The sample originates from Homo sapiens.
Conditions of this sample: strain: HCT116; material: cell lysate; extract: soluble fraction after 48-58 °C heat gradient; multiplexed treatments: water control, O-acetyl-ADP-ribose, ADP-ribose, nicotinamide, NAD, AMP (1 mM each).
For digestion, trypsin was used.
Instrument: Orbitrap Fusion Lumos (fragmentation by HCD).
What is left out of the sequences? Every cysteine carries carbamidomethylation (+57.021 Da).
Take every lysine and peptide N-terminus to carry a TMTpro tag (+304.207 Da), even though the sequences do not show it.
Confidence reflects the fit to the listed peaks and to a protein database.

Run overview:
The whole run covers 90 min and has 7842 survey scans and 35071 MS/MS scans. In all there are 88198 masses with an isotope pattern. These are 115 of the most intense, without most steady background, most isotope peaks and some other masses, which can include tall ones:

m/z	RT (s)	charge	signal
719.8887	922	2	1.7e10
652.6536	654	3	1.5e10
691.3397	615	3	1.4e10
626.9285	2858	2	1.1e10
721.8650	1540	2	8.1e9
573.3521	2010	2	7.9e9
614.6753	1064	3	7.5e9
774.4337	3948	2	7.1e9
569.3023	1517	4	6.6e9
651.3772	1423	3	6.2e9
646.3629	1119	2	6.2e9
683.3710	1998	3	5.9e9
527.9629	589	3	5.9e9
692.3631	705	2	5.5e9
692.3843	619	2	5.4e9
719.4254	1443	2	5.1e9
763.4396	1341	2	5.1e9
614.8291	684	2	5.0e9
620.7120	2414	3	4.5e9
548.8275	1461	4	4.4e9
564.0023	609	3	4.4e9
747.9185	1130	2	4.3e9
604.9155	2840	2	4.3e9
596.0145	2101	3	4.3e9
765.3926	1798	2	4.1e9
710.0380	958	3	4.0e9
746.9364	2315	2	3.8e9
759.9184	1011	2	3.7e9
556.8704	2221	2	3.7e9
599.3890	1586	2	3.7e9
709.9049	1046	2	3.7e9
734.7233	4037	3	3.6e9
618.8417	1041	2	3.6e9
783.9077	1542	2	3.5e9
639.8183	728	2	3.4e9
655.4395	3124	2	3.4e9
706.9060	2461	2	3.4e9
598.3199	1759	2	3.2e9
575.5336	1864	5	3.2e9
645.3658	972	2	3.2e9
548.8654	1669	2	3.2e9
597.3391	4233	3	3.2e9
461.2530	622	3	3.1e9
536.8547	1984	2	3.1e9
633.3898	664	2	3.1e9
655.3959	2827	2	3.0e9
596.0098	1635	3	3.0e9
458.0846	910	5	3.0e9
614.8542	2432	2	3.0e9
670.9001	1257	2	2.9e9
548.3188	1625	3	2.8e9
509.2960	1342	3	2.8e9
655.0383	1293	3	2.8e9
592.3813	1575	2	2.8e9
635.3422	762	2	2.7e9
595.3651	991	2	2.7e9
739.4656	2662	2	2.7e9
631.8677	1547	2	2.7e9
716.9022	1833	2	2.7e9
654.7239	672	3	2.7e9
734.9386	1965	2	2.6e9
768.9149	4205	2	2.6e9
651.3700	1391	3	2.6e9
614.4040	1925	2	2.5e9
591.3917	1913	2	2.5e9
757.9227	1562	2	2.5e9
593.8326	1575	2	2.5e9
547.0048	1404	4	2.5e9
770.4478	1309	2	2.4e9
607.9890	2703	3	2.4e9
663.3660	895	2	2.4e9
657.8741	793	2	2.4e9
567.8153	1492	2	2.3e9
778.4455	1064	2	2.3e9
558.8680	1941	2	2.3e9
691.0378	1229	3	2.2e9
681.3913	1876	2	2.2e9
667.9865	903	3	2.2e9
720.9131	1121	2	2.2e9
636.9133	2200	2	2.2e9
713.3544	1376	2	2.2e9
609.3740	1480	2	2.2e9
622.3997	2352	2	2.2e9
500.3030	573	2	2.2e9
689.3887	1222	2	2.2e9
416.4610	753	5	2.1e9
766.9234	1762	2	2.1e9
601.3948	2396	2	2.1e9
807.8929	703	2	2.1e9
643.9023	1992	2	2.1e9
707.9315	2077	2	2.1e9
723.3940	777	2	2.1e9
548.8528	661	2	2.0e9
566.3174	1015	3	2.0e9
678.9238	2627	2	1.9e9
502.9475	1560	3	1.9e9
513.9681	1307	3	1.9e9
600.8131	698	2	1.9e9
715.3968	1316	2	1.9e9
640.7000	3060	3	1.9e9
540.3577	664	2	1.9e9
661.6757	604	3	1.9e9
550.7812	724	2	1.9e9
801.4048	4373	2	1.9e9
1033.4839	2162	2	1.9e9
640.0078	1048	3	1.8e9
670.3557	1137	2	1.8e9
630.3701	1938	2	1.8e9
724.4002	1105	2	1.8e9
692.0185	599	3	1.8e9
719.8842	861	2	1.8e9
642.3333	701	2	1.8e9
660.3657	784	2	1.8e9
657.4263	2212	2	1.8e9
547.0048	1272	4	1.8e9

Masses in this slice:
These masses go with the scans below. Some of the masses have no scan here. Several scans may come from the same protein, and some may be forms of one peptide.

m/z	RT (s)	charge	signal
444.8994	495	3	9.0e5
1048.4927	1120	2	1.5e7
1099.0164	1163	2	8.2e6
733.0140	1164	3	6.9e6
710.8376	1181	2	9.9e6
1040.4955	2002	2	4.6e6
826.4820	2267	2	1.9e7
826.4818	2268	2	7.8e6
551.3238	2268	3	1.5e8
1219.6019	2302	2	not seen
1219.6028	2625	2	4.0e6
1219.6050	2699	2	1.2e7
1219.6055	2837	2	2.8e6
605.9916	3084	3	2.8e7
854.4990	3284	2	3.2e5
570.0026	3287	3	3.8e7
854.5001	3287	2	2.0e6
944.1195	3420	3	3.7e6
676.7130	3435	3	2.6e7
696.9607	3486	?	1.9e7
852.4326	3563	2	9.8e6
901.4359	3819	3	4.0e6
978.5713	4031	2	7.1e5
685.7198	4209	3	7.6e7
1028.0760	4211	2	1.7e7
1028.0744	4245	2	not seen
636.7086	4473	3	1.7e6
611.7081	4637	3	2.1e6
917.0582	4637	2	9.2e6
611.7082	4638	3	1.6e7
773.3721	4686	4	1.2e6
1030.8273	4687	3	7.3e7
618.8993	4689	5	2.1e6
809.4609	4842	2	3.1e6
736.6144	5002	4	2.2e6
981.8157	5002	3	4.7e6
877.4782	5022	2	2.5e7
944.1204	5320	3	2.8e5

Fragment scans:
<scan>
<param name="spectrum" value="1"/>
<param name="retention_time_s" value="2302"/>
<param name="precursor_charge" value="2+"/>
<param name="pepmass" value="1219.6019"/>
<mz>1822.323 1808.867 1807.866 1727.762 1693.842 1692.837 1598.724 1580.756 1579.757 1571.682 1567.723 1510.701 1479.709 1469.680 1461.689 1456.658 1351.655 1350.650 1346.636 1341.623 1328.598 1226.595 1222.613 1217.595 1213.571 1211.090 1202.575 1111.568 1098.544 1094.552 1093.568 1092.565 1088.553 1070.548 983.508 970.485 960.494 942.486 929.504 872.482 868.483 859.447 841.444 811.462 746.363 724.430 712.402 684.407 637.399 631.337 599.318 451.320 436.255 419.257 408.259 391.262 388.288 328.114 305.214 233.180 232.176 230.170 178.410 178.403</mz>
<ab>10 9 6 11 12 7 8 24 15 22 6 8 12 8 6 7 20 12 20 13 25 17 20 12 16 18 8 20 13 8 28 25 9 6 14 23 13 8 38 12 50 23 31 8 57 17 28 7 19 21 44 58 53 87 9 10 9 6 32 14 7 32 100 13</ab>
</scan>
Ranking:
- NPDDITQEEYGE(-h2o)FYK | 85%
Protein: Heat shock protein HSP 90-beta (HSP90AB1, P08238)
Peak assignments:
- 451.320: y1
- 872.482: y4
- 929.504: y5
- 1092.565: y6
- 1350.650: y8
- 1579.757: y10
- 1692.837: y11
- 1807.866: y12
- 419.257: b1
- 631.337: b3
- 746.363: b4
- 859.447: b5
- 960.494: b6
- 1088.553: b7
- 1217.595: b8
- 1346.636: b9
- 1461.689: y9-NH3
- 841.444: b5-H2O
- 942.486: b6-H2O
- 1070.548: b7-H2O
- 391.262: a1
- 1211.090: p-NH3^2
- 328.114: int PDD
- 305.214: cleaved tag
- 1093.568: y6+i
- 1580.756: y10+i
- 1693.842: y11+i
- 1808.867: y12+i

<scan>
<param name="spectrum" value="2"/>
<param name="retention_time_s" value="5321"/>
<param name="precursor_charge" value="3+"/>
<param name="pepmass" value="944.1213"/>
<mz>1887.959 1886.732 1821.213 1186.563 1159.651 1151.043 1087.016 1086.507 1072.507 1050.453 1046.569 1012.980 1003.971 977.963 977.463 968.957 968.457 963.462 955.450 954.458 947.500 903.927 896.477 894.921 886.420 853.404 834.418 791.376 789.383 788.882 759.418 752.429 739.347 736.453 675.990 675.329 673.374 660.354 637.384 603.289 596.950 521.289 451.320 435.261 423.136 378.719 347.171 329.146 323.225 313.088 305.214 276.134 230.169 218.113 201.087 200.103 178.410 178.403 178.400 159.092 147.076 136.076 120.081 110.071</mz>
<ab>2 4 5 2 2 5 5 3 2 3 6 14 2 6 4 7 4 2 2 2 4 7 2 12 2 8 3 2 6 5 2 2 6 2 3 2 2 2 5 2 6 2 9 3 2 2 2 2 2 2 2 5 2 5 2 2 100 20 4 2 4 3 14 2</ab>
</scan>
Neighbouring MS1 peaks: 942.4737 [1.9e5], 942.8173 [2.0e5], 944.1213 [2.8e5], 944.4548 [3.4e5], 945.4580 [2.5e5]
Ranking:
- PEEVHHGEEEVETFAFQAEIAQ | 99%
Protein: Heat shock protein HSP 90-beta (HSP90AB1, P08238) (or a close relative)
Peak assignments:
- 147.076: y1
- 218.113: y2
- 660.354: b3
- 759.418: b4
- 896.477: b5
- 739.347: b10^2
- 788.882: b11^2
- 853.404: b12^2
- 903.927: b13^2
- 977.463: b14^2
- 1012.980: b15^2
- 1086.507: b16^2
- 200.103: y2-H2O
- 201.087: y2-NH3
- 789.383: y7-NH3
- 894.921: b13-H2O^2
- 968.457: b14-H2O^2
- 1003.971: b15-H2O^2
- 329.146: int QAE
- 347.171: int AFQ
- 110.071: H immonium
- 120.081: F immonium
- 305.214: cleaved tag
- 968.957: b14-H2O^2+i
- 977.963: b14^2+i
- 1087.016: b16^2+i

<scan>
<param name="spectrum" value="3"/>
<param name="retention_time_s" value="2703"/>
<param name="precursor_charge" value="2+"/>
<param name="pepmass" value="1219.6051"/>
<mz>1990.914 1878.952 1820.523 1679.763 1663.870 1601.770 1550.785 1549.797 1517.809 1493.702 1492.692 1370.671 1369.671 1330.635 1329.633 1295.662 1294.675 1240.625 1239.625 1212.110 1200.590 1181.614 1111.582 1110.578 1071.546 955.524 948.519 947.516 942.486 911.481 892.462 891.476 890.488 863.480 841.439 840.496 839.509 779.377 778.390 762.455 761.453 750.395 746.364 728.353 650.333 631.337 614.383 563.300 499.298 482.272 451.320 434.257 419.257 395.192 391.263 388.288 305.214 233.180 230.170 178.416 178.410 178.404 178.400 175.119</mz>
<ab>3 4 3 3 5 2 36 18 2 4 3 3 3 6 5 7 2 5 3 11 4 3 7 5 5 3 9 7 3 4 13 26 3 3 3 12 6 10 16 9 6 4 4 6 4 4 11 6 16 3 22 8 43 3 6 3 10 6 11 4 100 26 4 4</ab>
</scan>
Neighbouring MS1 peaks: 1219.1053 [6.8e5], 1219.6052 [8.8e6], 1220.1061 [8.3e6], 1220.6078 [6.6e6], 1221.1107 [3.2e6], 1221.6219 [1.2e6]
Same precursor as scan 1, but 7 min later. A modification may sit on another residue here, which would move the fragments between the two sites. The peaks in common include scan 1's b1, b3 and y1.
Ranking:
- NPDD(-h2o)ITQEEYGEFYK | 60%
- NPDDIT(-h2o)QEEYGEFYK | 20%
- NPDDITQE(-h2o)EYGEFYK | 5%
These differ only in where the modification sits.
Protein: Heat shock protein HSP 90-beta (HSP90AB1, P08238)
Peak assignments (top candidate):
- 451.320: y1
- 614.383: y2
- 761.453: y3
- 890.488: y4
- 947.516: y5
- 1110.578: y6
- 1239.625: y7
- 419.257: b1
- 631.337: b3
- 728.353: b4
- 841.439: b5
- 942.486: b6
- 391.263: a1
- 305.214: cleaved tag
- 1111.582: y6+i
- 1240.625: y7+i

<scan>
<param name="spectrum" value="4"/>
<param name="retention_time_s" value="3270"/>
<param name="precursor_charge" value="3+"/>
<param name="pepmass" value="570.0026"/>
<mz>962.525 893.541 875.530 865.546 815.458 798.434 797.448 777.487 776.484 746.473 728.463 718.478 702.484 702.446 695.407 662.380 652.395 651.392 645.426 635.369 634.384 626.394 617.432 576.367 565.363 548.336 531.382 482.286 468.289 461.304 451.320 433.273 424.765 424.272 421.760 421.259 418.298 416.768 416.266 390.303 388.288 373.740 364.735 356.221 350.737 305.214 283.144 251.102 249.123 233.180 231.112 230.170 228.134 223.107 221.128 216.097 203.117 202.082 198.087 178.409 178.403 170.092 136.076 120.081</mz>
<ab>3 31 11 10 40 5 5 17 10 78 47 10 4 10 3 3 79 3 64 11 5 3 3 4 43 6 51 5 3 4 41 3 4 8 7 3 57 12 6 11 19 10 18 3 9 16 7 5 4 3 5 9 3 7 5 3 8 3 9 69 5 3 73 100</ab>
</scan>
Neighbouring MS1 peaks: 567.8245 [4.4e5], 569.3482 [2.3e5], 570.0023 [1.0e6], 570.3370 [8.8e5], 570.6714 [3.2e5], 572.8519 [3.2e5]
Ranking:
- IINTFYSNK | 99%
Protein: Heat shock protein HSP 90-beta (HSP90AB1, P08238) (or a close relative)
Peak assignments:
- 451.320: y1
- 565.363: y2
- 652.395: y3
- 815.458: y4
- 962.525: y5
- 418.298: b1
- 531.382: b2
- 645.426: b3
- 746.473: b4
- 893.541: b5
- 548.336: y2-NH3
- 634.384: y3-H2O
- 635.369: y3-NH3
- 797.448: y4-H2O
- 798.434: y4-NH3
- 728.463: b4-H2O
- 875.530: b5-H2O
- 390.303: a1
- 617.432: a3
- 718.478: a4
- 865.546: a5
- 198.087: int NT-H2O
- 202.082: int SN
- 216.097: int NT
- 221.128: int TF-CO
- 223.107: int YS-CO
- 228.134: int IN
- 231.112: int TF-H2O
- 249.123: int TF
- 251.102: int YS
- 120.081: F immonium
- 136.076: Y immonium
- 305.214: cleaved tag

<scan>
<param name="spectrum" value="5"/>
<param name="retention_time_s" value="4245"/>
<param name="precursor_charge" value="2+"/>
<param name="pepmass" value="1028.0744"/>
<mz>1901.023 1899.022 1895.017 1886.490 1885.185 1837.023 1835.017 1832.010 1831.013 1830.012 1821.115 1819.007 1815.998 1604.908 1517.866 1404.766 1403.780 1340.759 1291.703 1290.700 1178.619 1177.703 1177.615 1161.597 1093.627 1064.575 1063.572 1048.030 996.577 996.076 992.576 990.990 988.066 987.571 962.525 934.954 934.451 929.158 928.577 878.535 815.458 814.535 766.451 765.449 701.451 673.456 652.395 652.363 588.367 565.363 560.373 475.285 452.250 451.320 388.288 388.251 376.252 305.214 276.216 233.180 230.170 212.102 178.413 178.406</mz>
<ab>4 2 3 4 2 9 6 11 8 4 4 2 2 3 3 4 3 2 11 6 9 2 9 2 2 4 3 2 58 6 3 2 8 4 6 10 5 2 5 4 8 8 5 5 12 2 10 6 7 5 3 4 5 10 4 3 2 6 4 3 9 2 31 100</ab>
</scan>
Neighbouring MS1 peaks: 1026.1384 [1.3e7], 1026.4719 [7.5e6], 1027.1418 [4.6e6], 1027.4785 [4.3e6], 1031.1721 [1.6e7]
Compared with scan 4, this peptide measures about 347.15 Da heavier. Shared peaks include scan 4's y1, y2, y3, y4 and y5. Shifted by that mass: that scan's b1 to 765.449 (b4 here), b2 to 878.535 (b5 here), b3 to 992.576 (b6 here), b4 to 1093.627 (b7 here).
Ranking:
- M(ox)SLIINTFYSNK | 99%
Protein: Heat shock protein HSP 90-beta (HSP90AB1, P08238) (or a close relative)
Peak assignments:
- 451.320: y1
- 565.363: y2
- 652.395: y3
- 815.458: y4
- 962.525: y5
- 1063.572: y6
- 1177.615: y7
- 1290.700: y8
- 452.250: b1
- 652.363: b3
- 765.449: b4
- 878.535: b5
- 992.576: b6
- 1093.627: b7
- 475.285: b2-CH4SO
- 588.367: b3-CH4SO
- 701.451: b4-CH4SO
- 814.535: b5-CH4SO
- 928.577: b6-CH4SO
- 996.076: p-CH4SO^2
- 305.214: cleaved tag
- 1178.619: y7+i

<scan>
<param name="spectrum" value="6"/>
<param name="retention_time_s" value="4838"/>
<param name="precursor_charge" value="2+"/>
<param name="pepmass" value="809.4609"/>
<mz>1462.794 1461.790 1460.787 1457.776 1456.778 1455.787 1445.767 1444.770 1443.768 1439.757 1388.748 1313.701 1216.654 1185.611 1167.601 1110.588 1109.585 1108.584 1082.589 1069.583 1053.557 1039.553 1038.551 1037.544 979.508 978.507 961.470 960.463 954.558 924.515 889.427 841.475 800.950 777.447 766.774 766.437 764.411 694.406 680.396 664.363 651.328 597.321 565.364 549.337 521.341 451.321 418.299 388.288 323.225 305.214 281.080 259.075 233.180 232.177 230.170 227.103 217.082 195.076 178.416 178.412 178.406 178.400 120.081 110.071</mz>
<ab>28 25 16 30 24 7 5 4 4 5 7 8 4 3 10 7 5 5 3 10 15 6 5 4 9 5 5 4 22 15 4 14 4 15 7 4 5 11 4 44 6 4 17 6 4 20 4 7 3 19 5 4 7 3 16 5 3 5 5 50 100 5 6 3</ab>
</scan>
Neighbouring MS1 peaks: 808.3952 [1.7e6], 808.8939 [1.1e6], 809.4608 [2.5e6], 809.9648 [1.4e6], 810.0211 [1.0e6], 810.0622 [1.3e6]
Ranking:
- PFDLFENK | 99%
Protein: Heat shock protein HSP 90-beta (HSP90AB1, P08238) (or a close relative)
Peak assignments:
- 451.321: y1
- 565.364: y2
- 694.406: y3
- 841.475: y4
- 954.558: y5
- 1069.583: y6
- 1216.654: y7
- 549.337: b2
- 664.363: b3
- 777.447: b4
- 924.515: b5
- 1053.557: b6
- 1167.601: b7
- 521.341: a2
- 800.950: p-NH3^2
- 120.081: F immonium
- 305.214: cleaved tag

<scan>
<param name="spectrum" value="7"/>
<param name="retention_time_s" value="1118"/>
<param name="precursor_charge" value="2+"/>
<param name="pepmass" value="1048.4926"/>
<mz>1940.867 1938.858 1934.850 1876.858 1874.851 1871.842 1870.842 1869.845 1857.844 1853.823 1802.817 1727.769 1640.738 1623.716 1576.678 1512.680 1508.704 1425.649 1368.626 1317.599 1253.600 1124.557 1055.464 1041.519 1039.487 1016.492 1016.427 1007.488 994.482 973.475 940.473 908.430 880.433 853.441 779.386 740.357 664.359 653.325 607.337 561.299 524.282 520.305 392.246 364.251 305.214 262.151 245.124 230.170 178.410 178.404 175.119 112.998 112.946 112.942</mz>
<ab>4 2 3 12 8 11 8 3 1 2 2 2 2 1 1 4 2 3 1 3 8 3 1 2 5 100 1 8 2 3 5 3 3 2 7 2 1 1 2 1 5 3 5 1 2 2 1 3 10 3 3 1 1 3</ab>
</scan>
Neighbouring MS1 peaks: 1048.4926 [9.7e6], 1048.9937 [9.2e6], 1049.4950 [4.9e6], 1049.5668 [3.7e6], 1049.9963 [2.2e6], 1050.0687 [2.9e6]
Ranking:
- SQSGDEM(ox)TSLSEYVSR | 99%
Protein: Heat shock protein HSP 90-beta (HSP90AB1, P08238)
Peak assignments:
- 175.119: y1
- 262.151: y2
- 524.282: y4
- 653.325: y5
- 740.357: y6
- 853.441: y7
- 940.473: y8
- 1041.519: y9
- 1317.599: y11
- 1576.678: y14
- 392.246: b1
- 520.305: b2
- 607.337: b3
- 664.359: b4
- 779.386: b5
- 908.430: b6
- 1055.464: b7
- 245.124: y2-NH3
- 1124.557: y10-CH4SO
- 1253.600: y11-CH4SO
- 1368.626: y12-CH4SO
- 1512.680: y14-CH4SO
- 1640.738: y15-CH4SO
- 1425.649: b11-H2O
- 1508.704: b12-CH4SO
- 364.251: a1
- 880.433: a6
- 1016.492: p-CH4SO^2
- 1039.487: p-H2O^2
- 305.214: cleaved tag

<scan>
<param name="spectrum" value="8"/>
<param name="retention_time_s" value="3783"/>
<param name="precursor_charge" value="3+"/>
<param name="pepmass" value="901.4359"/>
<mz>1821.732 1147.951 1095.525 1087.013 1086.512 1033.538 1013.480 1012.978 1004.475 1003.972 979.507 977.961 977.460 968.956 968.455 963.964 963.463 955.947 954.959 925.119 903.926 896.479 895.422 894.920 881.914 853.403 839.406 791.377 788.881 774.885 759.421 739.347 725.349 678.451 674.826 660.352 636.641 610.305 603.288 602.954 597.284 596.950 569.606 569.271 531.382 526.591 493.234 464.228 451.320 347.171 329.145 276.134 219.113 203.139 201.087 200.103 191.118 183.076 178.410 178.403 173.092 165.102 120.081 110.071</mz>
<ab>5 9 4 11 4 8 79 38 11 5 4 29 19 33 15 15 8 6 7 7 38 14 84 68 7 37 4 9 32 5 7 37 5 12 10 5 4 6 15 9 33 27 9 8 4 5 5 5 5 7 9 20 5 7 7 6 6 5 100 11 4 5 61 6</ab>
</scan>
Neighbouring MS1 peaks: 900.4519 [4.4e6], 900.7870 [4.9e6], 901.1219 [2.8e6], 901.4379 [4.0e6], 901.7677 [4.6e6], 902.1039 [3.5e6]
Compared with scan 2, the neutral mass is about 128.06 Da lighter. Shared peaks include that scan's b5, b10^2, b11^2, b12^2, b13^2, b14^2, b15^2 and b16^2.
Ranking:
- PEEVHHGEEEVETFAFQAEIA | 99%
Protein: Heat shock protein HSP 90-beta (HSP90AB1, P08238) (or a close relative)
Peak assignments:
- 203.139: y2
- 660.352: b3
- 759.421: b4
- 896.479: b5
- 1033.538: b6
- 610.305: b8^2
- 674.826: b9^2
- 739.347: b10^2
- 788.881: b11^2
- 853.403: b12^2
- 903.926: b13^2
- 977.460: b14^2
- 1012.978: b15^2
- 1086.512: b16^2
- 894.920: b13-H2O^2
- 968.455: b14-H2O^2
- 1003.972: b15-H2O^2
- 173.092: int AE-CO
- 183.076: int AE-H2O
- 191.118: int FA-CO
- 200.103: int QA
- 201.087: int AE
- 219.113: int FA
- 276.134: int FQ
- 329.145: int QAE
- 347.171: int AFQ
- 110.071: H immonium
- 120.081: F immonium
- 895.422: b13-H2O^2+i
- 968.956: b14-H2O^2+i
- 977.961: b14^2+i
- 1004.475: b15-H2O^2+i
- 1013.480: b15^2+i

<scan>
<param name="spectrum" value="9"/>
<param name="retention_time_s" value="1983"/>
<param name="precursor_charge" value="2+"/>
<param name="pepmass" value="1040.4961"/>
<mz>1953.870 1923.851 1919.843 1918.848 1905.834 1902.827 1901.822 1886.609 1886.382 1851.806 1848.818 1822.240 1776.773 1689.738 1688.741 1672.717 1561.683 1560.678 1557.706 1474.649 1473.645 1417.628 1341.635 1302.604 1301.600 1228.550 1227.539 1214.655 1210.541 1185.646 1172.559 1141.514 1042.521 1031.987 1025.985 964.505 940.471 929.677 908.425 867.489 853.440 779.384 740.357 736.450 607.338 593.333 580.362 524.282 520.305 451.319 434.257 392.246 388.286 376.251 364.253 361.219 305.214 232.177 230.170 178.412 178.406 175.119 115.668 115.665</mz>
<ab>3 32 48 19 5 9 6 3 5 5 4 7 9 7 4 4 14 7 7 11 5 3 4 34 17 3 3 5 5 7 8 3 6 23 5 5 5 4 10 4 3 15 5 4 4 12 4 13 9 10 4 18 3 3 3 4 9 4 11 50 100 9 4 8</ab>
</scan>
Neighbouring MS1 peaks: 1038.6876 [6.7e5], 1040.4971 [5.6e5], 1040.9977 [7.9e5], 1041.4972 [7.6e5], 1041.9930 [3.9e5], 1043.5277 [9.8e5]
Against scan 7, the neutral mass is about 15.99 Da lighter. The peaks in common include that scan's b3, b5, b6, y1, y4, y6, y7 and y8. Moved by the same mass: scan 7's y11 to 1301.600, y14 to 1560.678.
Ranking:
- SQSGDEMTSLSEYVSR | 99%
Protein: Heat shock protein HSP 90-beta (HSP90AB1, P08238)
Peak assignments:
- 175.119: y1
- 361.219: y3
- 524.282: y4
- 740.357: y6
- 853.440: y7
- 940.471: y8
- 1172.559: y10
- 1301.600: y11
- 1473.645: y13
- 1560.678: y14
- 1688.741: y15
- 392.246: b1
- 520.305: b2
- 607.338: b3
- 779.384: b5
- 908.425: b6
- 1227.539: b9
- 364.253: a1
- 1031.987: p-NH3^2
- 305.214: cleaved tag
- 1228.550: b9+i
- 1689.738: y15+i

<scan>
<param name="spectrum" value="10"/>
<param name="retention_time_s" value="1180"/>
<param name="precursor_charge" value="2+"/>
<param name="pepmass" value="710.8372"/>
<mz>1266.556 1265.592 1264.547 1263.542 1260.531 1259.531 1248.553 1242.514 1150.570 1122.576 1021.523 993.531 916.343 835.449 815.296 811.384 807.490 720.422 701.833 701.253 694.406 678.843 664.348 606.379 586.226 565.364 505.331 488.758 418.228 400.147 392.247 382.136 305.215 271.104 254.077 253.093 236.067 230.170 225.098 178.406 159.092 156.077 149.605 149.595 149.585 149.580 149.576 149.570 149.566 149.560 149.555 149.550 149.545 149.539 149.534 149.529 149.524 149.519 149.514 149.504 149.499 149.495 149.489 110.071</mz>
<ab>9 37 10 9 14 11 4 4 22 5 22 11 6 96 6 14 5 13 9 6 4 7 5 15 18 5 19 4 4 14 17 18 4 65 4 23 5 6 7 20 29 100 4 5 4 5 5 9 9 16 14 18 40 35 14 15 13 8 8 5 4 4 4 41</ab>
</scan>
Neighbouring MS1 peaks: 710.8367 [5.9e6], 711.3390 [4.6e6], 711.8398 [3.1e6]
Ranking:
- SLTNDWEDH | 99%
Protein: Heat shock protein HSP 90-beta (HSP90AB1, P08238) (or a close relative)
Peak assignments:
- 156.077: y1
- 271.104: y2
- 400.147: y3
- 586.226: y4
- 701.253: y5
- 815.296: y6
- 916.343: y7
- 392.247: b1
- 505.331: b2
- 606.379: b3
- 720.422: b4
- 835.449: b5
- 1021.523: b6
- 1150.570: b7
- 1265.592: b8
- 253.093: y2-H2O
- 382.136: y3-H2O
- 993.531: a6
- 1122.576: a7
- 701.833: p-H2O^2
- 110.071: H immonium
- 159.092: W immonium
- 305.215: cleaved tag

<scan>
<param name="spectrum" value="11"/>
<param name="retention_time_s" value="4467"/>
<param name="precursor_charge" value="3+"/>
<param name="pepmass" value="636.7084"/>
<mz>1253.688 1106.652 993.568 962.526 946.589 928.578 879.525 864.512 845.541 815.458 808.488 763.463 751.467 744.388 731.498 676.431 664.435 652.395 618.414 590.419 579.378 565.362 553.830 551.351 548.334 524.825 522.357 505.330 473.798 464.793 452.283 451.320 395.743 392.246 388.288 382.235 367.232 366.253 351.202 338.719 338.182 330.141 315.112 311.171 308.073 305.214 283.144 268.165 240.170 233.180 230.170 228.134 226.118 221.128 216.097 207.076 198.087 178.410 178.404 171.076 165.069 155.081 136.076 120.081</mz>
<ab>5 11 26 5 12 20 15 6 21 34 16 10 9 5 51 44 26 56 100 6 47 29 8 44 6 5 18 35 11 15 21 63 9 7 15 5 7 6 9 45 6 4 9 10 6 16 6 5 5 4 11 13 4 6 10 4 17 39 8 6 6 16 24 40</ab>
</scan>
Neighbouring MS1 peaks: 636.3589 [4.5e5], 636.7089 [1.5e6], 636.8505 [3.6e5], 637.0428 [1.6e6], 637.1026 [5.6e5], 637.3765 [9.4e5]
Compared with scan 4, the neutral mass is about 200.12 Da heavier. Recurring here: scan 4's y1, y2, y3, y4 and y5. Moved by the same mass: scan 4's b1 to 618.414 (b3 here), b2 to 731.498 (b4 here), b3 to 845.541 (b5 here), b4 to 946.589 (b6 here).
Ranking:
- SLIINTFYSNK | 99%
Protein: Heat shock protein HSP 90-beta (HSP90AB1, P08238) (or a close relative)
Peak assignments:
- 451.320: y1
- 565.362: y2
- 652.395: y3
- 815.458: y4
- 962.526: y5
- 392.246: b1
- 505.330: b2
- 618.414: b3
- 731.498: b4
- 845.541: b5
- 946.589: b6
- 548.334: y2-NH3
- 928.578: b6-H2O
- 590.419: a3
- 198.087: int NT-H2O
- 216.097: int NT
- 228.134: int IN
- 120.081: F immonium
- 136.076: Y immonium
- 305.214: cleaved tag
Likely interfering peptide: FVLSGANIM(ox)CPGLTSPGAK/4 at m/z 636.85, with y2 522.357, b2 551.351, y3 579.378, b3 664.435, y4 676.431, b4 751.467, y5 763.463, b5 808.488, y6 864.512, b6 879.525, b7 993.568, b8 1106.652, b9 1253.688

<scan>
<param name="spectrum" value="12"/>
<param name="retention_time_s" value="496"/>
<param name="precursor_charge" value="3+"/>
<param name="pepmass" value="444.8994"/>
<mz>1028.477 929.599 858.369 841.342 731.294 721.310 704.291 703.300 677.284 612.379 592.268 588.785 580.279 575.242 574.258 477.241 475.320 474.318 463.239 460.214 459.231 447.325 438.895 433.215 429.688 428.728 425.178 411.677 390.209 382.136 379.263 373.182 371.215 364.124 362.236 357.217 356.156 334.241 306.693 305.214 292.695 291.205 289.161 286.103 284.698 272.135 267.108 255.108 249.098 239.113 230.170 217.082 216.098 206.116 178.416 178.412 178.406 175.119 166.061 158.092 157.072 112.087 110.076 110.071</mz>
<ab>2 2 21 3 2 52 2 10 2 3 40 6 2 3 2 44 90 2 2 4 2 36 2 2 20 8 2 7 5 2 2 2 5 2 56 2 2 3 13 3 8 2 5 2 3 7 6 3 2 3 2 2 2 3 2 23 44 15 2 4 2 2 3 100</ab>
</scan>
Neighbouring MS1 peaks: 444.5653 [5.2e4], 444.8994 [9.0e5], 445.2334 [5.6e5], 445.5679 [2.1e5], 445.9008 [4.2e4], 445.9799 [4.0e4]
Ranking:
- GIHEDSTNR | 99%
Protein: Heat shock protein HSP 90-beta (HSP90AB1, P08238)
Peak assignments:
- 175.119: y1
- 289.161: y2
- 390.209: y3
- 477.241: y4
- 592.268: y5
- 721.310: y6
- 858.369: y7
- 429.688: y7^2
- 362.236: b1
- 475.320: b2
- 612.379: b3
- 306.693: b3^2
- 371.215: b4^2
- 428.728: b5^2
- 158.092: y1-NH3
- 272.135: y2-NH3
- 373.182: y3-NH3
- 459.231: y4-H2O
- 460.214: y4-NH3
- 574.258: y5-H2O
- 575.242: y5-NH3
- 703.300: y6-H2O
- 704.291: y6-NH3
- 841.342: y7-NH3
- 463.239: b6-H2O^2
- 334.241: a1
- 447.325: a2
- 438.895: p-H2O^3
- 216.098: int TN
- 239.113: int HE-CO
- 249.098: int HE-H2O
- 267.108: int HE
- 364.124: int HED-H2O
- 382.136: int HED
- 110.071: H immonium
- 112.087: R-NH3 immonium
- 305.214: cleaved tag

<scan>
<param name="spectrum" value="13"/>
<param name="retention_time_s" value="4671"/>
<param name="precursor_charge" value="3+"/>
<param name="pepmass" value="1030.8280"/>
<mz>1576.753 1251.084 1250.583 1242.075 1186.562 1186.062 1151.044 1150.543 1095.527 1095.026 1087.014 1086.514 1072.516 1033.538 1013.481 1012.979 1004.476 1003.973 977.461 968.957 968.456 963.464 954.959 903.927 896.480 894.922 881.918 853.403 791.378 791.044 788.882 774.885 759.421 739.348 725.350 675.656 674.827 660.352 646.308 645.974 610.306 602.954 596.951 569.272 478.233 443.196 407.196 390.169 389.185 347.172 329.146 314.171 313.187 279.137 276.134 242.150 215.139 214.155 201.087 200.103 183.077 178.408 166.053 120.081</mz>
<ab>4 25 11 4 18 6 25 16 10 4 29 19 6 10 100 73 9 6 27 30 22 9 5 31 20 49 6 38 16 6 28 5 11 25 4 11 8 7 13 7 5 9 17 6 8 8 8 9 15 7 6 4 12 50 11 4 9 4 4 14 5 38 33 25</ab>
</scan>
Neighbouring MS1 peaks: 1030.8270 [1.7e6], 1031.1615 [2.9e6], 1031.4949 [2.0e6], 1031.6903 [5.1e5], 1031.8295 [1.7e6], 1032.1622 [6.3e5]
Compared with scan 2, the neutral mass is about 260.12 Da heavier. Recurring here: scan 2's b5, b10^2, b11^2, b12^2, b13^2, b14^2, b15^2 and b16^2. Moved by the same mass: that scan's y1 to 407.196 (y3 here), y2 to 478.233 (y4 here).
Ranking:
- PEEVHHGEEEVETFAFQAEIAQLM(ox) | 99%
Protein: Heat shock protein HSP 90-beta (HSP90AB1, P08238)
Peak assignments:
- 166.053: y1
- 279.137: y2
- 407.196: y3
- 478.233: y4
- 660.352: b3
- 759.421: b4
- 896.480: b5
- 1033.538: b6
- 610.306: b8^2
- 674.827: b9^2
- 739.348: b10^2
- 1576.753: b11
- 788.882: b11^2
- 853.403: b12^2
- 903.927: b13^2
- 977.461: b14^2
- 1012.979: b15^2
- 1086.514: b16^2
- 1150.543: b17^2
- 1186.062: b18^2
- 1250.583: b19^2
- 215.139: y2-CH4SO
- 389.185: y3-H2O
- 390.169: y3-NH3
- 894.922: b13-H2O^2
- 968.456: b14-H2O^2
- 1003.973: b15-H2O^2
- 1242.075: b19-NH3^2
- 183.077: int AE-H2O
- 200.103: int QA
- 201.087: int AE
- 214.155: int QL-CO
- 242.150: int QL
- 276.134: int FQ
- 313.187: int IAQ
- 314.171: int AEI
- 329.146: int QAE
- 347.172: int AFQ
- 120.081: F immonium
- 968.957: b14-H2O^2+i
- 1004.476: b15-H2O^2+i
- 1013.481: b15^2+i
- 1087.014: b16^2+i
- 1151.044: b17^2+i
- 1251.084: b19^2+i

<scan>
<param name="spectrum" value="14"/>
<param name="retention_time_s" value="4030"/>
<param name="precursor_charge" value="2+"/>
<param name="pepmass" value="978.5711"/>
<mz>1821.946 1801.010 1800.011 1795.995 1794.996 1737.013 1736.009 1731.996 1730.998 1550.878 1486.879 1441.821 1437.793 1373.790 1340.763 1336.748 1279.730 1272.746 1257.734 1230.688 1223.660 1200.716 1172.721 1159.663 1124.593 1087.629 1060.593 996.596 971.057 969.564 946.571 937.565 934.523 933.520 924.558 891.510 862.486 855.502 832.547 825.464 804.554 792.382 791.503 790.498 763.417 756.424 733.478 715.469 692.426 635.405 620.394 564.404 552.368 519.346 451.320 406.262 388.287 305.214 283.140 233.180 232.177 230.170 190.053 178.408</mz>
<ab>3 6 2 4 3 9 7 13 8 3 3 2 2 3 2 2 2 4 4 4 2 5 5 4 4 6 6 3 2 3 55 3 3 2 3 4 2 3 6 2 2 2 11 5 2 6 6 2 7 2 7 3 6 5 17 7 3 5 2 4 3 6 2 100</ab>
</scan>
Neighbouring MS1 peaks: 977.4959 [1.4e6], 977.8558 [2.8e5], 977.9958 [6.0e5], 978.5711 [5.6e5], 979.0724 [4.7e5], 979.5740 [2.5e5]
Ranking:
- TLTIVDT(-h2o)GIGM(ox)TK | 30%
- TLTIVD(-h2o)TGIGM(ox)TK | 30%
- TLTLVD(-h2o)TGIGM(ox)TK | 30%
Protein: Heat shock protein HSP 90-beta (HSP90AB1, P08238) (or a close relative)
Peak assignments (top candidate):
- 451.320: y1
- 552.368: y2
- 756.424: y4
- 1124.593: y8
- 1223.660: y9
- 1336.748: y10
- 1437.793: y11
- 1550.878: y12
- 406.262: b1
- 519.346: b2
- 620.394: b3
- 733.478: b4
- 832.547: b5
- 1087.629: b8
- 1200.716: b9
- 1257.734: b10
- 635.405: y3-CH4SO
- 692.426: y4-CH4SO
- 1060.593: y8-CH4SO
- 1159.663: y9-CH4SO
- 1272.746: y10-CH4SO
- 1373.790: y11-CH4SO
- 1486.879: y12-CH4SO
- 715.469: b4-H2O
- 1441.821: b12-CH4SO
- 804.554: a5
- 1172.721: a9
- 946.571: p-CH4SO^2
- 969.564: p-H2O^2
- 305.214: cleaved tag

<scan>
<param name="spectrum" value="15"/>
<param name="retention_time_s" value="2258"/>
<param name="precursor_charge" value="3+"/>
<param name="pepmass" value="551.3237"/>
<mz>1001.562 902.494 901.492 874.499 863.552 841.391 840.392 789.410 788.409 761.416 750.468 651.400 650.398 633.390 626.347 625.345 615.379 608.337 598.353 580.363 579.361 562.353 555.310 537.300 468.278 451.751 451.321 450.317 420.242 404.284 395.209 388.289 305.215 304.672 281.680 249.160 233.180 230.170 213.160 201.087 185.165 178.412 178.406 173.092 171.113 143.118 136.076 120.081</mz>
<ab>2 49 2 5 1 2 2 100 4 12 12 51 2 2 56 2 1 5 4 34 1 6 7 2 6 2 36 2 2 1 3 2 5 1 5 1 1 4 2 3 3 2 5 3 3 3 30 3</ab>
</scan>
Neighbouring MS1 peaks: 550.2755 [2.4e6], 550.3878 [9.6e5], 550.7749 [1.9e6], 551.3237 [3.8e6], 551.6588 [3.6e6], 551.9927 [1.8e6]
Ranking:
- YSAYLVAEK | 99%
Protein: Heat shock protein HSP 90-beta (HSP90AB1, P08238) (or a close relative)
Peak assignments:
- 451.321: y1
- 580.363: y2
- 651.400: y3
- 750.468: y4
- 863.552: y5
- 468.278: b1
- 555.310: b2
- 626.347: b3
- 789.410: b4
- 902.494: b5
- 1001.562: b6
- 562.353: y2-H2O
- 281.680: y2-H2O^2
- 633.390: y3-H2O
- 537.300: b2-H2O
- 608.337: b3-H2O
- 598.353: a3
- 761.416: a4
- 874.499: a5
- 143.118: int VA-CO
- 171.113: int VA
- 173.092: int AE-CO
- 185.165: int LV-CO
- 201.087: int AE
- 213.160: int LV
- 136.076: Y immonium
- 305.215: cleaved tag

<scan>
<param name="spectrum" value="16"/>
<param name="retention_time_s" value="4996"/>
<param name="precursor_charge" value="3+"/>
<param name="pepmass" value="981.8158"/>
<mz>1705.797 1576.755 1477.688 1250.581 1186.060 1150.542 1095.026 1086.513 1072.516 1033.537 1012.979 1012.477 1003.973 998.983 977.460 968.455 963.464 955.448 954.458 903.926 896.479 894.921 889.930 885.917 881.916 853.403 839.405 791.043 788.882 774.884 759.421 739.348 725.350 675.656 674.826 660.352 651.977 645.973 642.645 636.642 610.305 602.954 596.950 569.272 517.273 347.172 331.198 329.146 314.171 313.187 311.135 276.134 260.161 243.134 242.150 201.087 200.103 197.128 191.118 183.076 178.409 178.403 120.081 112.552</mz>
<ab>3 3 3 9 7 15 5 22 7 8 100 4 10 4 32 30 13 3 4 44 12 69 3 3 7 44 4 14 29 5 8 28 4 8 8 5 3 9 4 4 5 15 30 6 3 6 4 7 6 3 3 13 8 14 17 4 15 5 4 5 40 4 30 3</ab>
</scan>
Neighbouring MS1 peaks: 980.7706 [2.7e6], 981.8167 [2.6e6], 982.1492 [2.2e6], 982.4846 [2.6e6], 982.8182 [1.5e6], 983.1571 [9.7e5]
Compared with scan 2, the neutral mass is about 113.08 Da heavier. Recurring here: that scan's b5, b10^2, b11^2, b12^2, b13^2, b14^2, b15^2 and b16^2. Shifted by that mass: scan 2's y1 to 260.161 (y2 here), y2 to 331.198 (y3 here).
Ranking:
- PEEVHHGEEEVETFAFQAEIAQL | 99%
Protein: Heat shock protein HSP 90-beta (HSP90AB1, P08238) (or a close relative)
Peak assignments:
- 260.161: y2
- 331.198: y3
- 660.352: b3
- 759.421: b4
- 896.479: b5
- 1033.537: b6
- 517.273: b6^2
- 610.305: b8^2
- 674.826: b9^2
- 1477.688: b10
- 739.348: b10^2
- 1576.755: b11
- 788.882: b11^2
- 1705.797: b12
- 853.403: b12^2
- 903.926: b13^2
- 977.460: b14^2
- 1012.979: b15^2
- 1086.513: b16^2
- 1150.542: b17^2
- 1186.060: b18^2
- 1250.581: b19^2
- 242.150: y2-H2O
- 243.134: y2-NH3
- 313.187: y3-H2O
- 314.171: y3-NH3
- 894.921: b13-H2O^2
- 968.455: b14-H2O^2
- 1003.973: b15-H2O^2
- 183.076: int AE-H2O
- 200.103: int QA
- 201.087: int AE
- 276.134: int FQ
- 311.135: int QAE-H2O
- 329.146: int QAE
- 347.172: int AFQ
- 120.081: F immonium

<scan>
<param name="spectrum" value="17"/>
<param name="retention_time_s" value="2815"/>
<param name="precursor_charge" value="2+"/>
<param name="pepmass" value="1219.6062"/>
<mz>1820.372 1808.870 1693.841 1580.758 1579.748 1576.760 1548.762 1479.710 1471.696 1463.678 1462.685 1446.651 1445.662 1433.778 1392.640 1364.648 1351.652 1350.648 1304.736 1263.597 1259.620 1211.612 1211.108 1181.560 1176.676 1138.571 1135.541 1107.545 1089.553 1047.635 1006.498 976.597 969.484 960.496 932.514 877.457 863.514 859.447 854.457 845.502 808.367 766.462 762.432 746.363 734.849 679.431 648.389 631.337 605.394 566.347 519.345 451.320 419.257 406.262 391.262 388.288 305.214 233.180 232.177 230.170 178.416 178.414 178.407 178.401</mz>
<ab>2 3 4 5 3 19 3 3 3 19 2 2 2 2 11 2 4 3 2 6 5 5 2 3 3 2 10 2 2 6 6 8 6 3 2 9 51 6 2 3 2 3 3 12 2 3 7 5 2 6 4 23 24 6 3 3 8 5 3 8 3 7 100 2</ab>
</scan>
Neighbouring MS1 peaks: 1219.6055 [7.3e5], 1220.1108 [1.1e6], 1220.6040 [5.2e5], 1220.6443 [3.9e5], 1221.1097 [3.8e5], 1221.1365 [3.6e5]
Ranking:
- NPDDITQE(-h2o)EYGEFYK | 35%
- NPDDITQEE(-h2o)YGEFYK | 25%
- NPDDITQEEYGE(-h2o)FYK | 25%
These differ only in where the modification sits.
Protein: Heat shock protein HSP 90-beta (HSP90AB1, P08238)
Peak assignments (top candidate):
- 451.320: y1
- 1350.648: y8
- 1579.748: y10
- 419.257: b1
- 631.337: b3
- 746.363: b4
- 859.447: b5
- 960.496: b6
- 391.262: a1
- 305.214: cleaved tag
- 1351.652: y8+i
- 1580.758: y10+i

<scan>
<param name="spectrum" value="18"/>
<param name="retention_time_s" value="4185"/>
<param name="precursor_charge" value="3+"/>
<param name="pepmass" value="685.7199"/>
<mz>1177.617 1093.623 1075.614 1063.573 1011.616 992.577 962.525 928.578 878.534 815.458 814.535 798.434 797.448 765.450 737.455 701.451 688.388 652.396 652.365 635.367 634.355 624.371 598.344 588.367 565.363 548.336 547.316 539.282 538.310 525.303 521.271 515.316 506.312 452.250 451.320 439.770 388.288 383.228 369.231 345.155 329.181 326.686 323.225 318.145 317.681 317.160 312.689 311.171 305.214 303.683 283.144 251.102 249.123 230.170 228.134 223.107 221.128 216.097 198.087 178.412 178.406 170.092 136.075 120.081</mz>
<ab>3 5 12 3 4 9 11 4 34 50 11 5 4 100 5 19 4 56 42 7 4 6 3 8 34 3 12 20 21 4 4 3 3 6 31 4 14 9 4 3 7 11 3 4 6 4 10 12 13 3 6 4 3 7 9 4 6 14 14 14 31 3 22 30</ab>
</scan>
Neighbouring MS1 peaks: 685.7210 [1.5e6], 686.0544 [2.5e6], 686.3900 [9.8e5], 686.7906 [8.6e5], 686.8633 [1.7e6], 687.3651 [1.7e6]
Same neutral mass as scan 5, in a different charge state. Recurring here: that scan's b7, y1, y2, y3, y4, y5, y6 and y7.
Ranking:
- M(ox)SLIINTFYSNK | 99%
Protein: Heat shock protein HSP 90-beta (HSP90AB1, P08238) (or a close relative)
Peak assignments:
- 451.320: y1
- 565.363: y2
- 652.396: y3
- 815.458: y4
- 962.525: y5
- 1063.573: y6
- 1177.617: y7
- 452.250: b1
- 539.282: b2
- 652.365: b3
- 765.450: b4
- 878.534: b5
- 992.577: b6
- 1093.623: b7
- 548.336: y2-NH3
- 635.367: y3-NH3
- 797.448: y4-H2O
- 798.434: y4-NH3
- 521.271: b2-H2O
- 588.367: b3-CH4SO
- 634.355: b3-H2O
- 701.451: b4-CH4SO
- 814.535: b5-CH4SO
- 928.578: b6-CH4SO
- 1075.614: b7-H2O
- 624.371: a3
- 737.455: a4
- 198.087: int NT-H2O
- 216.097: int NT
- 221.128: int TF-CO
- 223.107: int YS-CO
- 228.134: int IN
- 249.123: int TF
- 251.102: int YS
- 311.171: int INT-H2O
- 329.181: int INT
- 120.081: F immonium
- 136.075: Y immonium
- 305.214: cleaved tag

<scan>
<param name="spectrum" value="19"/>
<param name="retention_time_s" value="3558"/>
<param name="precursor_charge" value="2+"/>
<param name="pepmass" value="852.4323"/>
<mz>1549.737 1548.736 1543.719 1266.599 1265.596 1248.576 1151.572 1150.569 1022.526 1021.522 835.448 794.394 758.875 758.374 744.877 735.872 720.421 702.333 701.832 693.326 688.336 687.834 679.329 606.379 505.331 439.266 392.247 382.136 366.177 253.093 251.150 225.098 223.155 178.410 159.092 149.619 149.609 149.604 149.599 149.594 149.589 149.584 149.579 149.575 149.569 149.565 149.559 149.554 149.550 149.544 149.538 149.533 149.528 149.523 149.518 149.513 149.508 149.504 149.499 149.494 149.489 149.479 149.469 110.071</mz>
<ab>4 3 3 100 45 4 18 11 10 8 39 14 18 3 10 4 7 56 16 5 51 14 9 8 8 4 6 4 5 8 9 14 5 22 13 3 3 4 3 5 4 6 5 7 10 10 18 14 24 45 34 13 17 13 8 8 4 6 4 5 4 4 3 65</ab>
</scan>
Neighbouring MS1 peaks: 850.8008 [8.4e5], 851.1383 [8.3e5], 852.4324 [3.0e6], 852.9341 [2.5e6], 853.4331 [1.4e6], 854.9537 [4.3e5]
Relative to scan 10, the neutral mass is about 283.19 Da heavier. The peaks in common include that scan's b1, b2, b3, b4, b5, b6, b7 and b8. Moved by the same mass: scan 10's y1 to 439.266 (y4 here).
Ranking:
- SLTNDWEDHLAV | 99%
Protein: Heat shock protein HSP 90-beta (HSP90AB1, P08238) (or a close relative)
Peak assignments:
- 439.266: y4
- 392.247: b1
- 505.331: b2
- 606.379: b3
- 720.421: b4
- 835.448: b5
- 1021.522: b6
- 1150.569: b7
- 1265.596: b8
- 701.832: b9^2
- 758.374: b10^2
- 1248.576: b8-NH3
- 366.177: int DHL
- 382.136: int EDH
- 110.071: H immonium
- 159.092: W immonium
- 1022.526: b6+i

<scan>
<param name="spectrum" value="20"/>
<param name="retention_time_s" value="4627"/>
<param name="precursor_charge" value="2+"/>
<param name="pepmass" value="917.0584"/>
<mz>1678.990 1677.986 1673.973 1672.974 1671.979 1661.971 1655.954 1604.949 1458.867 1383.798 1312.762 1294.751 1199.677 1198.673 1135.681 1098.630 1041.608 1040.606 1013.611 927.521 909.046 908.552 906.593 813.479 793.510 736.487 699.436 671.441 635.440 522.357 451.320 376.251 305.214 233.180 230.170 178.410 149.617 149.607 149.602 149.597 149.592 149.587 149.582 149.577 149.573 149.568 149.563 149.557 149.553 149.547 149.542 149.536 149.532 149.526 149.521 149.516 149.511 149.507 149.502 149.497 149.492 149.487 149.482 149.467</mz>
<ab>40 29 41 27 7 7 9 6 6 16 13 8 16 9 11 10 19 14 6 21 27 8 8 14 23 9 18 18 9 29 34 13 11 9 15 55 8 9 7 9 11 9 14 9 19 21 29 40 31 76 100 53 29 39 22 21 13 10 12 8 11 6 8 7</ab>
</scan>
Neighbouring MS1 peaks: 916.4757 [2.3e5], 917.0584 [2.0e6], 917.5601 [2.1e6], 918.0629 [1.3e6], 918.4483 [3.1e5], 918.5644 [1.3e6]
Ranking:
- AD(-h2o)LINNLGTIAK | 85%
Protein: Heat shock protein HSP 90-beta (HSP90AB1, P08238) (or a close relative)
Peak assignments:
- 451.320: y1
- 522.357: y2
- 635.440: y3
- 736.487: y4
- 793.510: y5
- 906.593: y6
- 376.251: b1
- 699.436: b4
- 813.479: b5
- 927.521: b6
- 1040.606: b7
- 1198.673: b9
- 671.441: a4
- 908.552: p-NH3^2
- 305.214: cleaved tag

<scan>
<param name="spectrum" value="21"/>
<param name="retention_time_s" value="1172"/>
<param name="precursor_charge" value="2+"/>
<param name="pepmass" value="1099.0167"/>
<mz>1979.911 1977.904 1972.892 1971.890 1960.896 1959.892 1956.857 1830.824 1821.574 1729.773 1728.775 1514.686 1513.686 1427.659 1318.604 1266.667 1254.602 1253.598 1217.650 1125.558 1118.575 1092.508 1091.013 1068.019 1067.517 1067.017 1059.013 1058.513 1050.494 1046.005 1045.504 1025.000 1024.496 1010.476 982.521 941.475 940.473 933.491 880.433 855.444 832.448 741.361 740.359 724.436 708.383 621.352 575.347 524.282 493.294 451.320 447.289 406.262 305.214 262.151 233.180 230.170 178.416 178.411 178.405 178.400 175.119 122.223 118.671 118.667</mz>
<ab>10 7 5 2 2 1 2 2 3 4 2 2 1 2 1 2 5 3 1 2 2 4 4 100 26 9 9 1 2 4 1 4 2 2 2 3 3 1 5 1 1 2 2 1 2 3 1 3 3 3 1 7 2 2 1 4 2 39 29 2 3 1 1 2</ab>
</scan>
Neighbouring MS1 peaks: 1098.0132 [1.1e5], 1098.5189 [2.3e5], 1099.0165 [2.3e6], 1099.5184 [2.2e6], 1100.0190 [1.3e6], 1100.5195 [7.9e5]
Compared with scan 7, the neutral mass is about 101.05 Da heavier. Recurring here: that scan's y1, y2, y4, y6 and y8. Shifted by that mass: that scan's b1 to 493.294 (b2 here), b2 to 621.352 (b3 here), b3 to 708.383 (b4 here), b5 to 880.433 (b6 here).
Ranking:
- TSQSGDEM(ox)TSLSEYVSR | 90%
Protein: Heat shock protein HSP 90-beta (HSP90AB1, P08238)
Peak assignments:
- 175.119: y1
- 262.151: y2
- 524.282: y4
- 740.359: y6
- 940.473: y8
- 406.262: b1
- 493.294: b2
- 621.352: b3
- 708.383: b4
- 880.433: b6
- 1024.496: y9-NH3
- 1253.598: y11-CH4SO
- 1092.508: b8-CH4SO
- 1067.017: p-CH4SO^2
- 305.214: cleaved tag
- 941.475: y8+i

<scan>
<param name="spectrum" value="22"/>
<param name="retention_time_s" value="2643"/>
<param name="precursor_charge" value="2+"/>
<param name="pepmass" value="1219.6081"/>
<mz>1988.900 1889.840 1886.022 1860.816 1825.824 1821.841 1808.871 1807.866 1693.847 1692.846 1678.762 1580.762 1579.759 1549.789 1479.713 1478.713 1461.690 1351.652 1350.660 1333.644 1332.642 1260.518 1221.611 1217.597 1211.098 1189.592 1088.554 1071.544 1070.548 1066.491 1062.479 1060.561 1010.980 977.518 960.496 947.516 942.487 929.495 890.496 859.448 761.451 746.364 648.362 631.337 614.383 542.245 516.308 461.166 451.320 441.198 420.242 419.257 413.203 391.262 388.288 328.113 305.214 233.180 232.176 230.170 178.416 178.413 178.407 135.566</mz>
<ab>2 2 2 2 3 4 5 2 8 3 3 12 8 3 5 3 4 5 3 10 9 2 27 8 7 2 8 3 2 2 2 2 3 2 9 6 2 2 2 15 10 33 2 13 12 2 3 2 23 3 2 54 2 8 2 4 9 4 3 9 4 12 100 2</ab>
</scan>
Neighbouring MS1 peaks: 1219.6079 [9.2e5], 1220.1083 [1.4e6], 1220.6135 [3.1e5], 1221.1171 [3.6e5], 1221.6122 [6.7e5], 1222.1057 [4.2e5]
The same precursor as scan 1, but 6 min later. A modification may sit on another residue here, which would move the fragments between the two sites. Shared peaks include that scan's b6, b7, b8, y1, y8, y10, y11 and y12.
Ranking:
- NPDDITQEE(-h2o)YGEFYK | 85%
Protein: Heat shock protein HSP 90-beta (HSP90AB1, P08238)
Peak assignments:
- 451.320: y1
- 614.383: y2
- 761.451: y3
- 890.496: y4
- 947.516: y5
- 1221.611: y7
- 1350.660: y8
- 1478.713: y9
- 1579.759: y10
- 1692.846: y11
- 1807.866: y12
- 419.257: b1
- 516.308: b2
- 631.337: b3
- 746.364: b4
- 859.448: b5
- 960.496: b6
- 1088.554: b7
- 1217.597: b8
- 1332.642: y8-H2O
- 1461.690: y9-NH3
- 942.487: b6-H2O
- 1070.548: b7-H2O
- 391.262: a1
- 1060.561: a7
- 1211.098: p-NH3^2
- 328.113: int PDD
- 441.198: int PDDI
- 461.166: int EE(-h2o)YG
- 542.245: int PDDIT
- 305.214: cleaved tag
- 1333.644: y8-H2O+i
- 1351.652: y8+i
- 1479.713: y9+i
- 1580.762: y10+i
- 1808.871: y12+i

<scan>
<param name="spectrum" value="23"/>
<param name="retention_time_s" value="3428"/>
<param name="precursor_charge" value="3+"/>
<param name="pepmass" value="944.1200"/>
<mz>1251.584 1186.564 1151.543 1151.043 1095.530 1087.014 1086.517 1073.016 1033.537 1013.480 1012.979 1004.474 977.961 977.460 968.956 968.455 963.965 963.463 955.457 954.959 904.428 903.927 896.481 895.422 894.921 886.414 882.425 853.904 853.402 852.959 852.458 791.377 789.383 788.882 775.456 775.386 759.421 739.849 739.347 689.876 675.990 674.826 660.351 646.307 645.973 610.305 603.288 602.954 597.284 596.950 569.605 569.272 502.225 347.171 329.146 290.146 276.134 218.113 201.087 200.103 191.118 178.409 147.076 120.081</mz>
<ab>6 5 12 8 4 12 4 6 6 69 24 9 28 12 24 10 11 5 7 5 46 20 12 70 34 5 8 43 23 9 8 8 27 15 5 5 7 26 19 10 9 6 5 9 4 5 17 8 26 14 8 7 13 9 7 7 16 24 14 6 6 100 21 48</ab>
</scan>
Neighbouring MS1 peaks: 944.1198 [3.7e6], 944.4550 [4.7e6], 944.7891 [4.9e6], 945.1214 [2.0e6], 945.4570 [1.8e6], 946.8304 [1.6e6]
The same precursor as scan 2, but 32 min earlier. The peaks in common include scan 2's b11^2, b12^2, b13^2, b14^2, b15^2, b16^2, y1 and y2.
Ranking:
- PEEVHHGEEEVETFAFQAEIAQ | 99%
Protein: Heat shock protein HSP 90-beta (HSP90AB1, P08238) (or a close relative)
Peak assignments:
- 147.076: y1
- 218.113: y2
- 660.351: b3
- 759.421: b4
- 896.481: b5
- 1033.537: b6
- 610.305: b8^2
- 674.826: b9^2
- 739.347: b10^2
- 788.882: b11^2
- 853.402: b12^2
- 903.927: b13^2
- 977.460: b14^2
- 1012.979: b15^2
- 1086.517: b16^2
- 200.103: y2-H2O
- 201.087: y2-NH3
- 789.383: y7-NH3
- 894.921: b13-H2O^2
- 968.455: b14-H2O^2
- 329.146: int QAE
- 347.171: int AFQ
- 120.081: F immonium
- 739.849: b10^2+i
- 853.904: b12^2+i
- 895.422: b13-H2O^2+i

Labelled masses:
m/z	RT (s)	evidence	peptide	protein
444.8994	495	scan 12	GIHEDSTNR	HSP90AB1
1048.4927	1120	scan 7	SQSGDEM(ox)TSLSEYVSR	HSP90AB1
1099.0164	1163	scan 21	TSQSGDEM(ox)TSLSEYVSR	HSP90AB1
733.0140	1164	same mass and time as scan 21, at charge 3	TSQSGDEM(ox)TSLSEYVSR	HSP90AB1
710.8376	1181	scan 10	SLTNDWEDH	HSP90AB1 (or a close relative)
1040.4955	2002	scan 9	SQSGDEMTSLSEYVSR	HSP90AB1
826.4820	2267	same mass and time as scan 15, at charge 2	YSAYLVAEK	HSP90AB1 (or a close relative)
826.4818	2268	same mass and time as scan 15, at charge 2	YSAYLVAEK	HSP90AB1 (or a close relative)
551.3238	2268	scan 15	YSAYLVAEK	HSP90AB1 (or a close relative)
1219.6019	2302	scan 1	NPDDITQEEYGE(-h2o)FYK	HSP90AB1
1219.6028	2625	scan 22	NPDDITQEE(-h2o)YGEFYK	HSP90AB1
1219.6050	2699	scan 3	NPDD(-h2o)ITQEEYGEFYK (site uncertain)	HSP90AB1
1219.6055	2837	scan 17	NPDDITQE(-h2o)EYGEFYK (site uncertain)	HSP90AB1
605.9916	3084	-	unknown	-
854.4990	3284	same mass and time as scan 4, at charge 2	IINTFYSNK	HSP90AB1 (or a close relative)
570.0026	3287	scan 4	IINTFYSNK	HSP90AB1 (or a close relative)
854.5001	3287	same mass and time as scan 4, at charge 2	IINTFYSNK	HSP90AB1 (or a close relative)
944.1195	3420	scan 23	PEEVHHGEEEVETFAFQAEIAQ	HSP90AB1 (or a close relative)
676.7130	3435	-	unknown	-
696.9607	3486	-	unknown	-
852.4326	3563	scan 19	SLTNDWEDHLAV	HSP90AB1 (or a close relative)
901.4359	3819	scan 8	PEEVHHGEEEVETFAFQAEIA	HSP90AB1 (or a close relative)
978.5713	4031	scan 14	TLTIVDT(-h2o)GIGM(ox)TK (site uncertain)	HSP90AB1 (or a close relative)
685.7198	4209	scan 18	M(ox)SLIINTFYSNK	HSP90AB1 (or a close relative)
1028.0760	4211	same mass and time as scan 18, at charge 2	M(ox)SLIINTFYSNK	HSP90AB1 (or a close relative)
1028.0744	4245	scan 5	M(ox)SLIINTFYSNK	HSP90AB1 (or a close relative)
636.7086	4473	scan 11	SLIINTFYSNK	HSP90AB1 (or a close relative)
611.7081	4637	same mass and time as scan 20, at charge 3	AD(-h2o)LINNLGTIAK	HSP90AB1 (or a close relative)
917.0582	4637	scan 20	AD(-h2o)LINNLGTIAK	HSP90AB1 (or a close relative)
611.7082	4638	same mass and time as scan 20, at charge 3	AD(-h2o)LINNLGTIAK	HSP90AB1 (or a close relative)
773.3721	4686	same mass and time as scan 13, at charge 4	PEEVHHGEEEVETFAFQAEIAQLM(ox)	HSP90AB1
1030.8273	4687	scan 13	PEEVHHGEEEVETFAFQAEIAQLM(ox)	HSP90AB1
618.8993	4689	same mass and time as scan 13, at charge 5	PEEVHHGEEEVETFAFQAEIAQLM(ox)	HSP90AB1
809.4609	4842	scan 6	PFDLFENK	HSP90AB1 (or a close relative)
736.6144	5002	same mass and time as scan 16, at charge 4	PEEVHHGEEEVETFAFQAEIAQL	HSP90AB1 (or a close relative)
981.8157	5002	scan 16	PEEVHHGEEEVETFAFQAEIAQL	HSP90AB1 (or a close relative)
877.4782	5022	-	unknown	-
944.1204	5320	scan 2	PEEVHHGEEEVETFAFQAEIAQ	HSP90AB1 (or a close relative)

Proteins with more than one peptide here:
- Scans 1, 2, 3, 4, 5, 6, 7, 8, 9, 10, 11, 12, 13, 14, 15, 16, 17, 18, 19, 20, 21, 22 and 23: 17 peptides of Heat shock protein HSP 90-beta (HSP90AB1, P08238). These scans cover residues 2-36, 83-107, 134-142, 292-318, 340-347, 440-448 and 459-475 of its 724 residues. 12 of the peptides could also come from a close relative.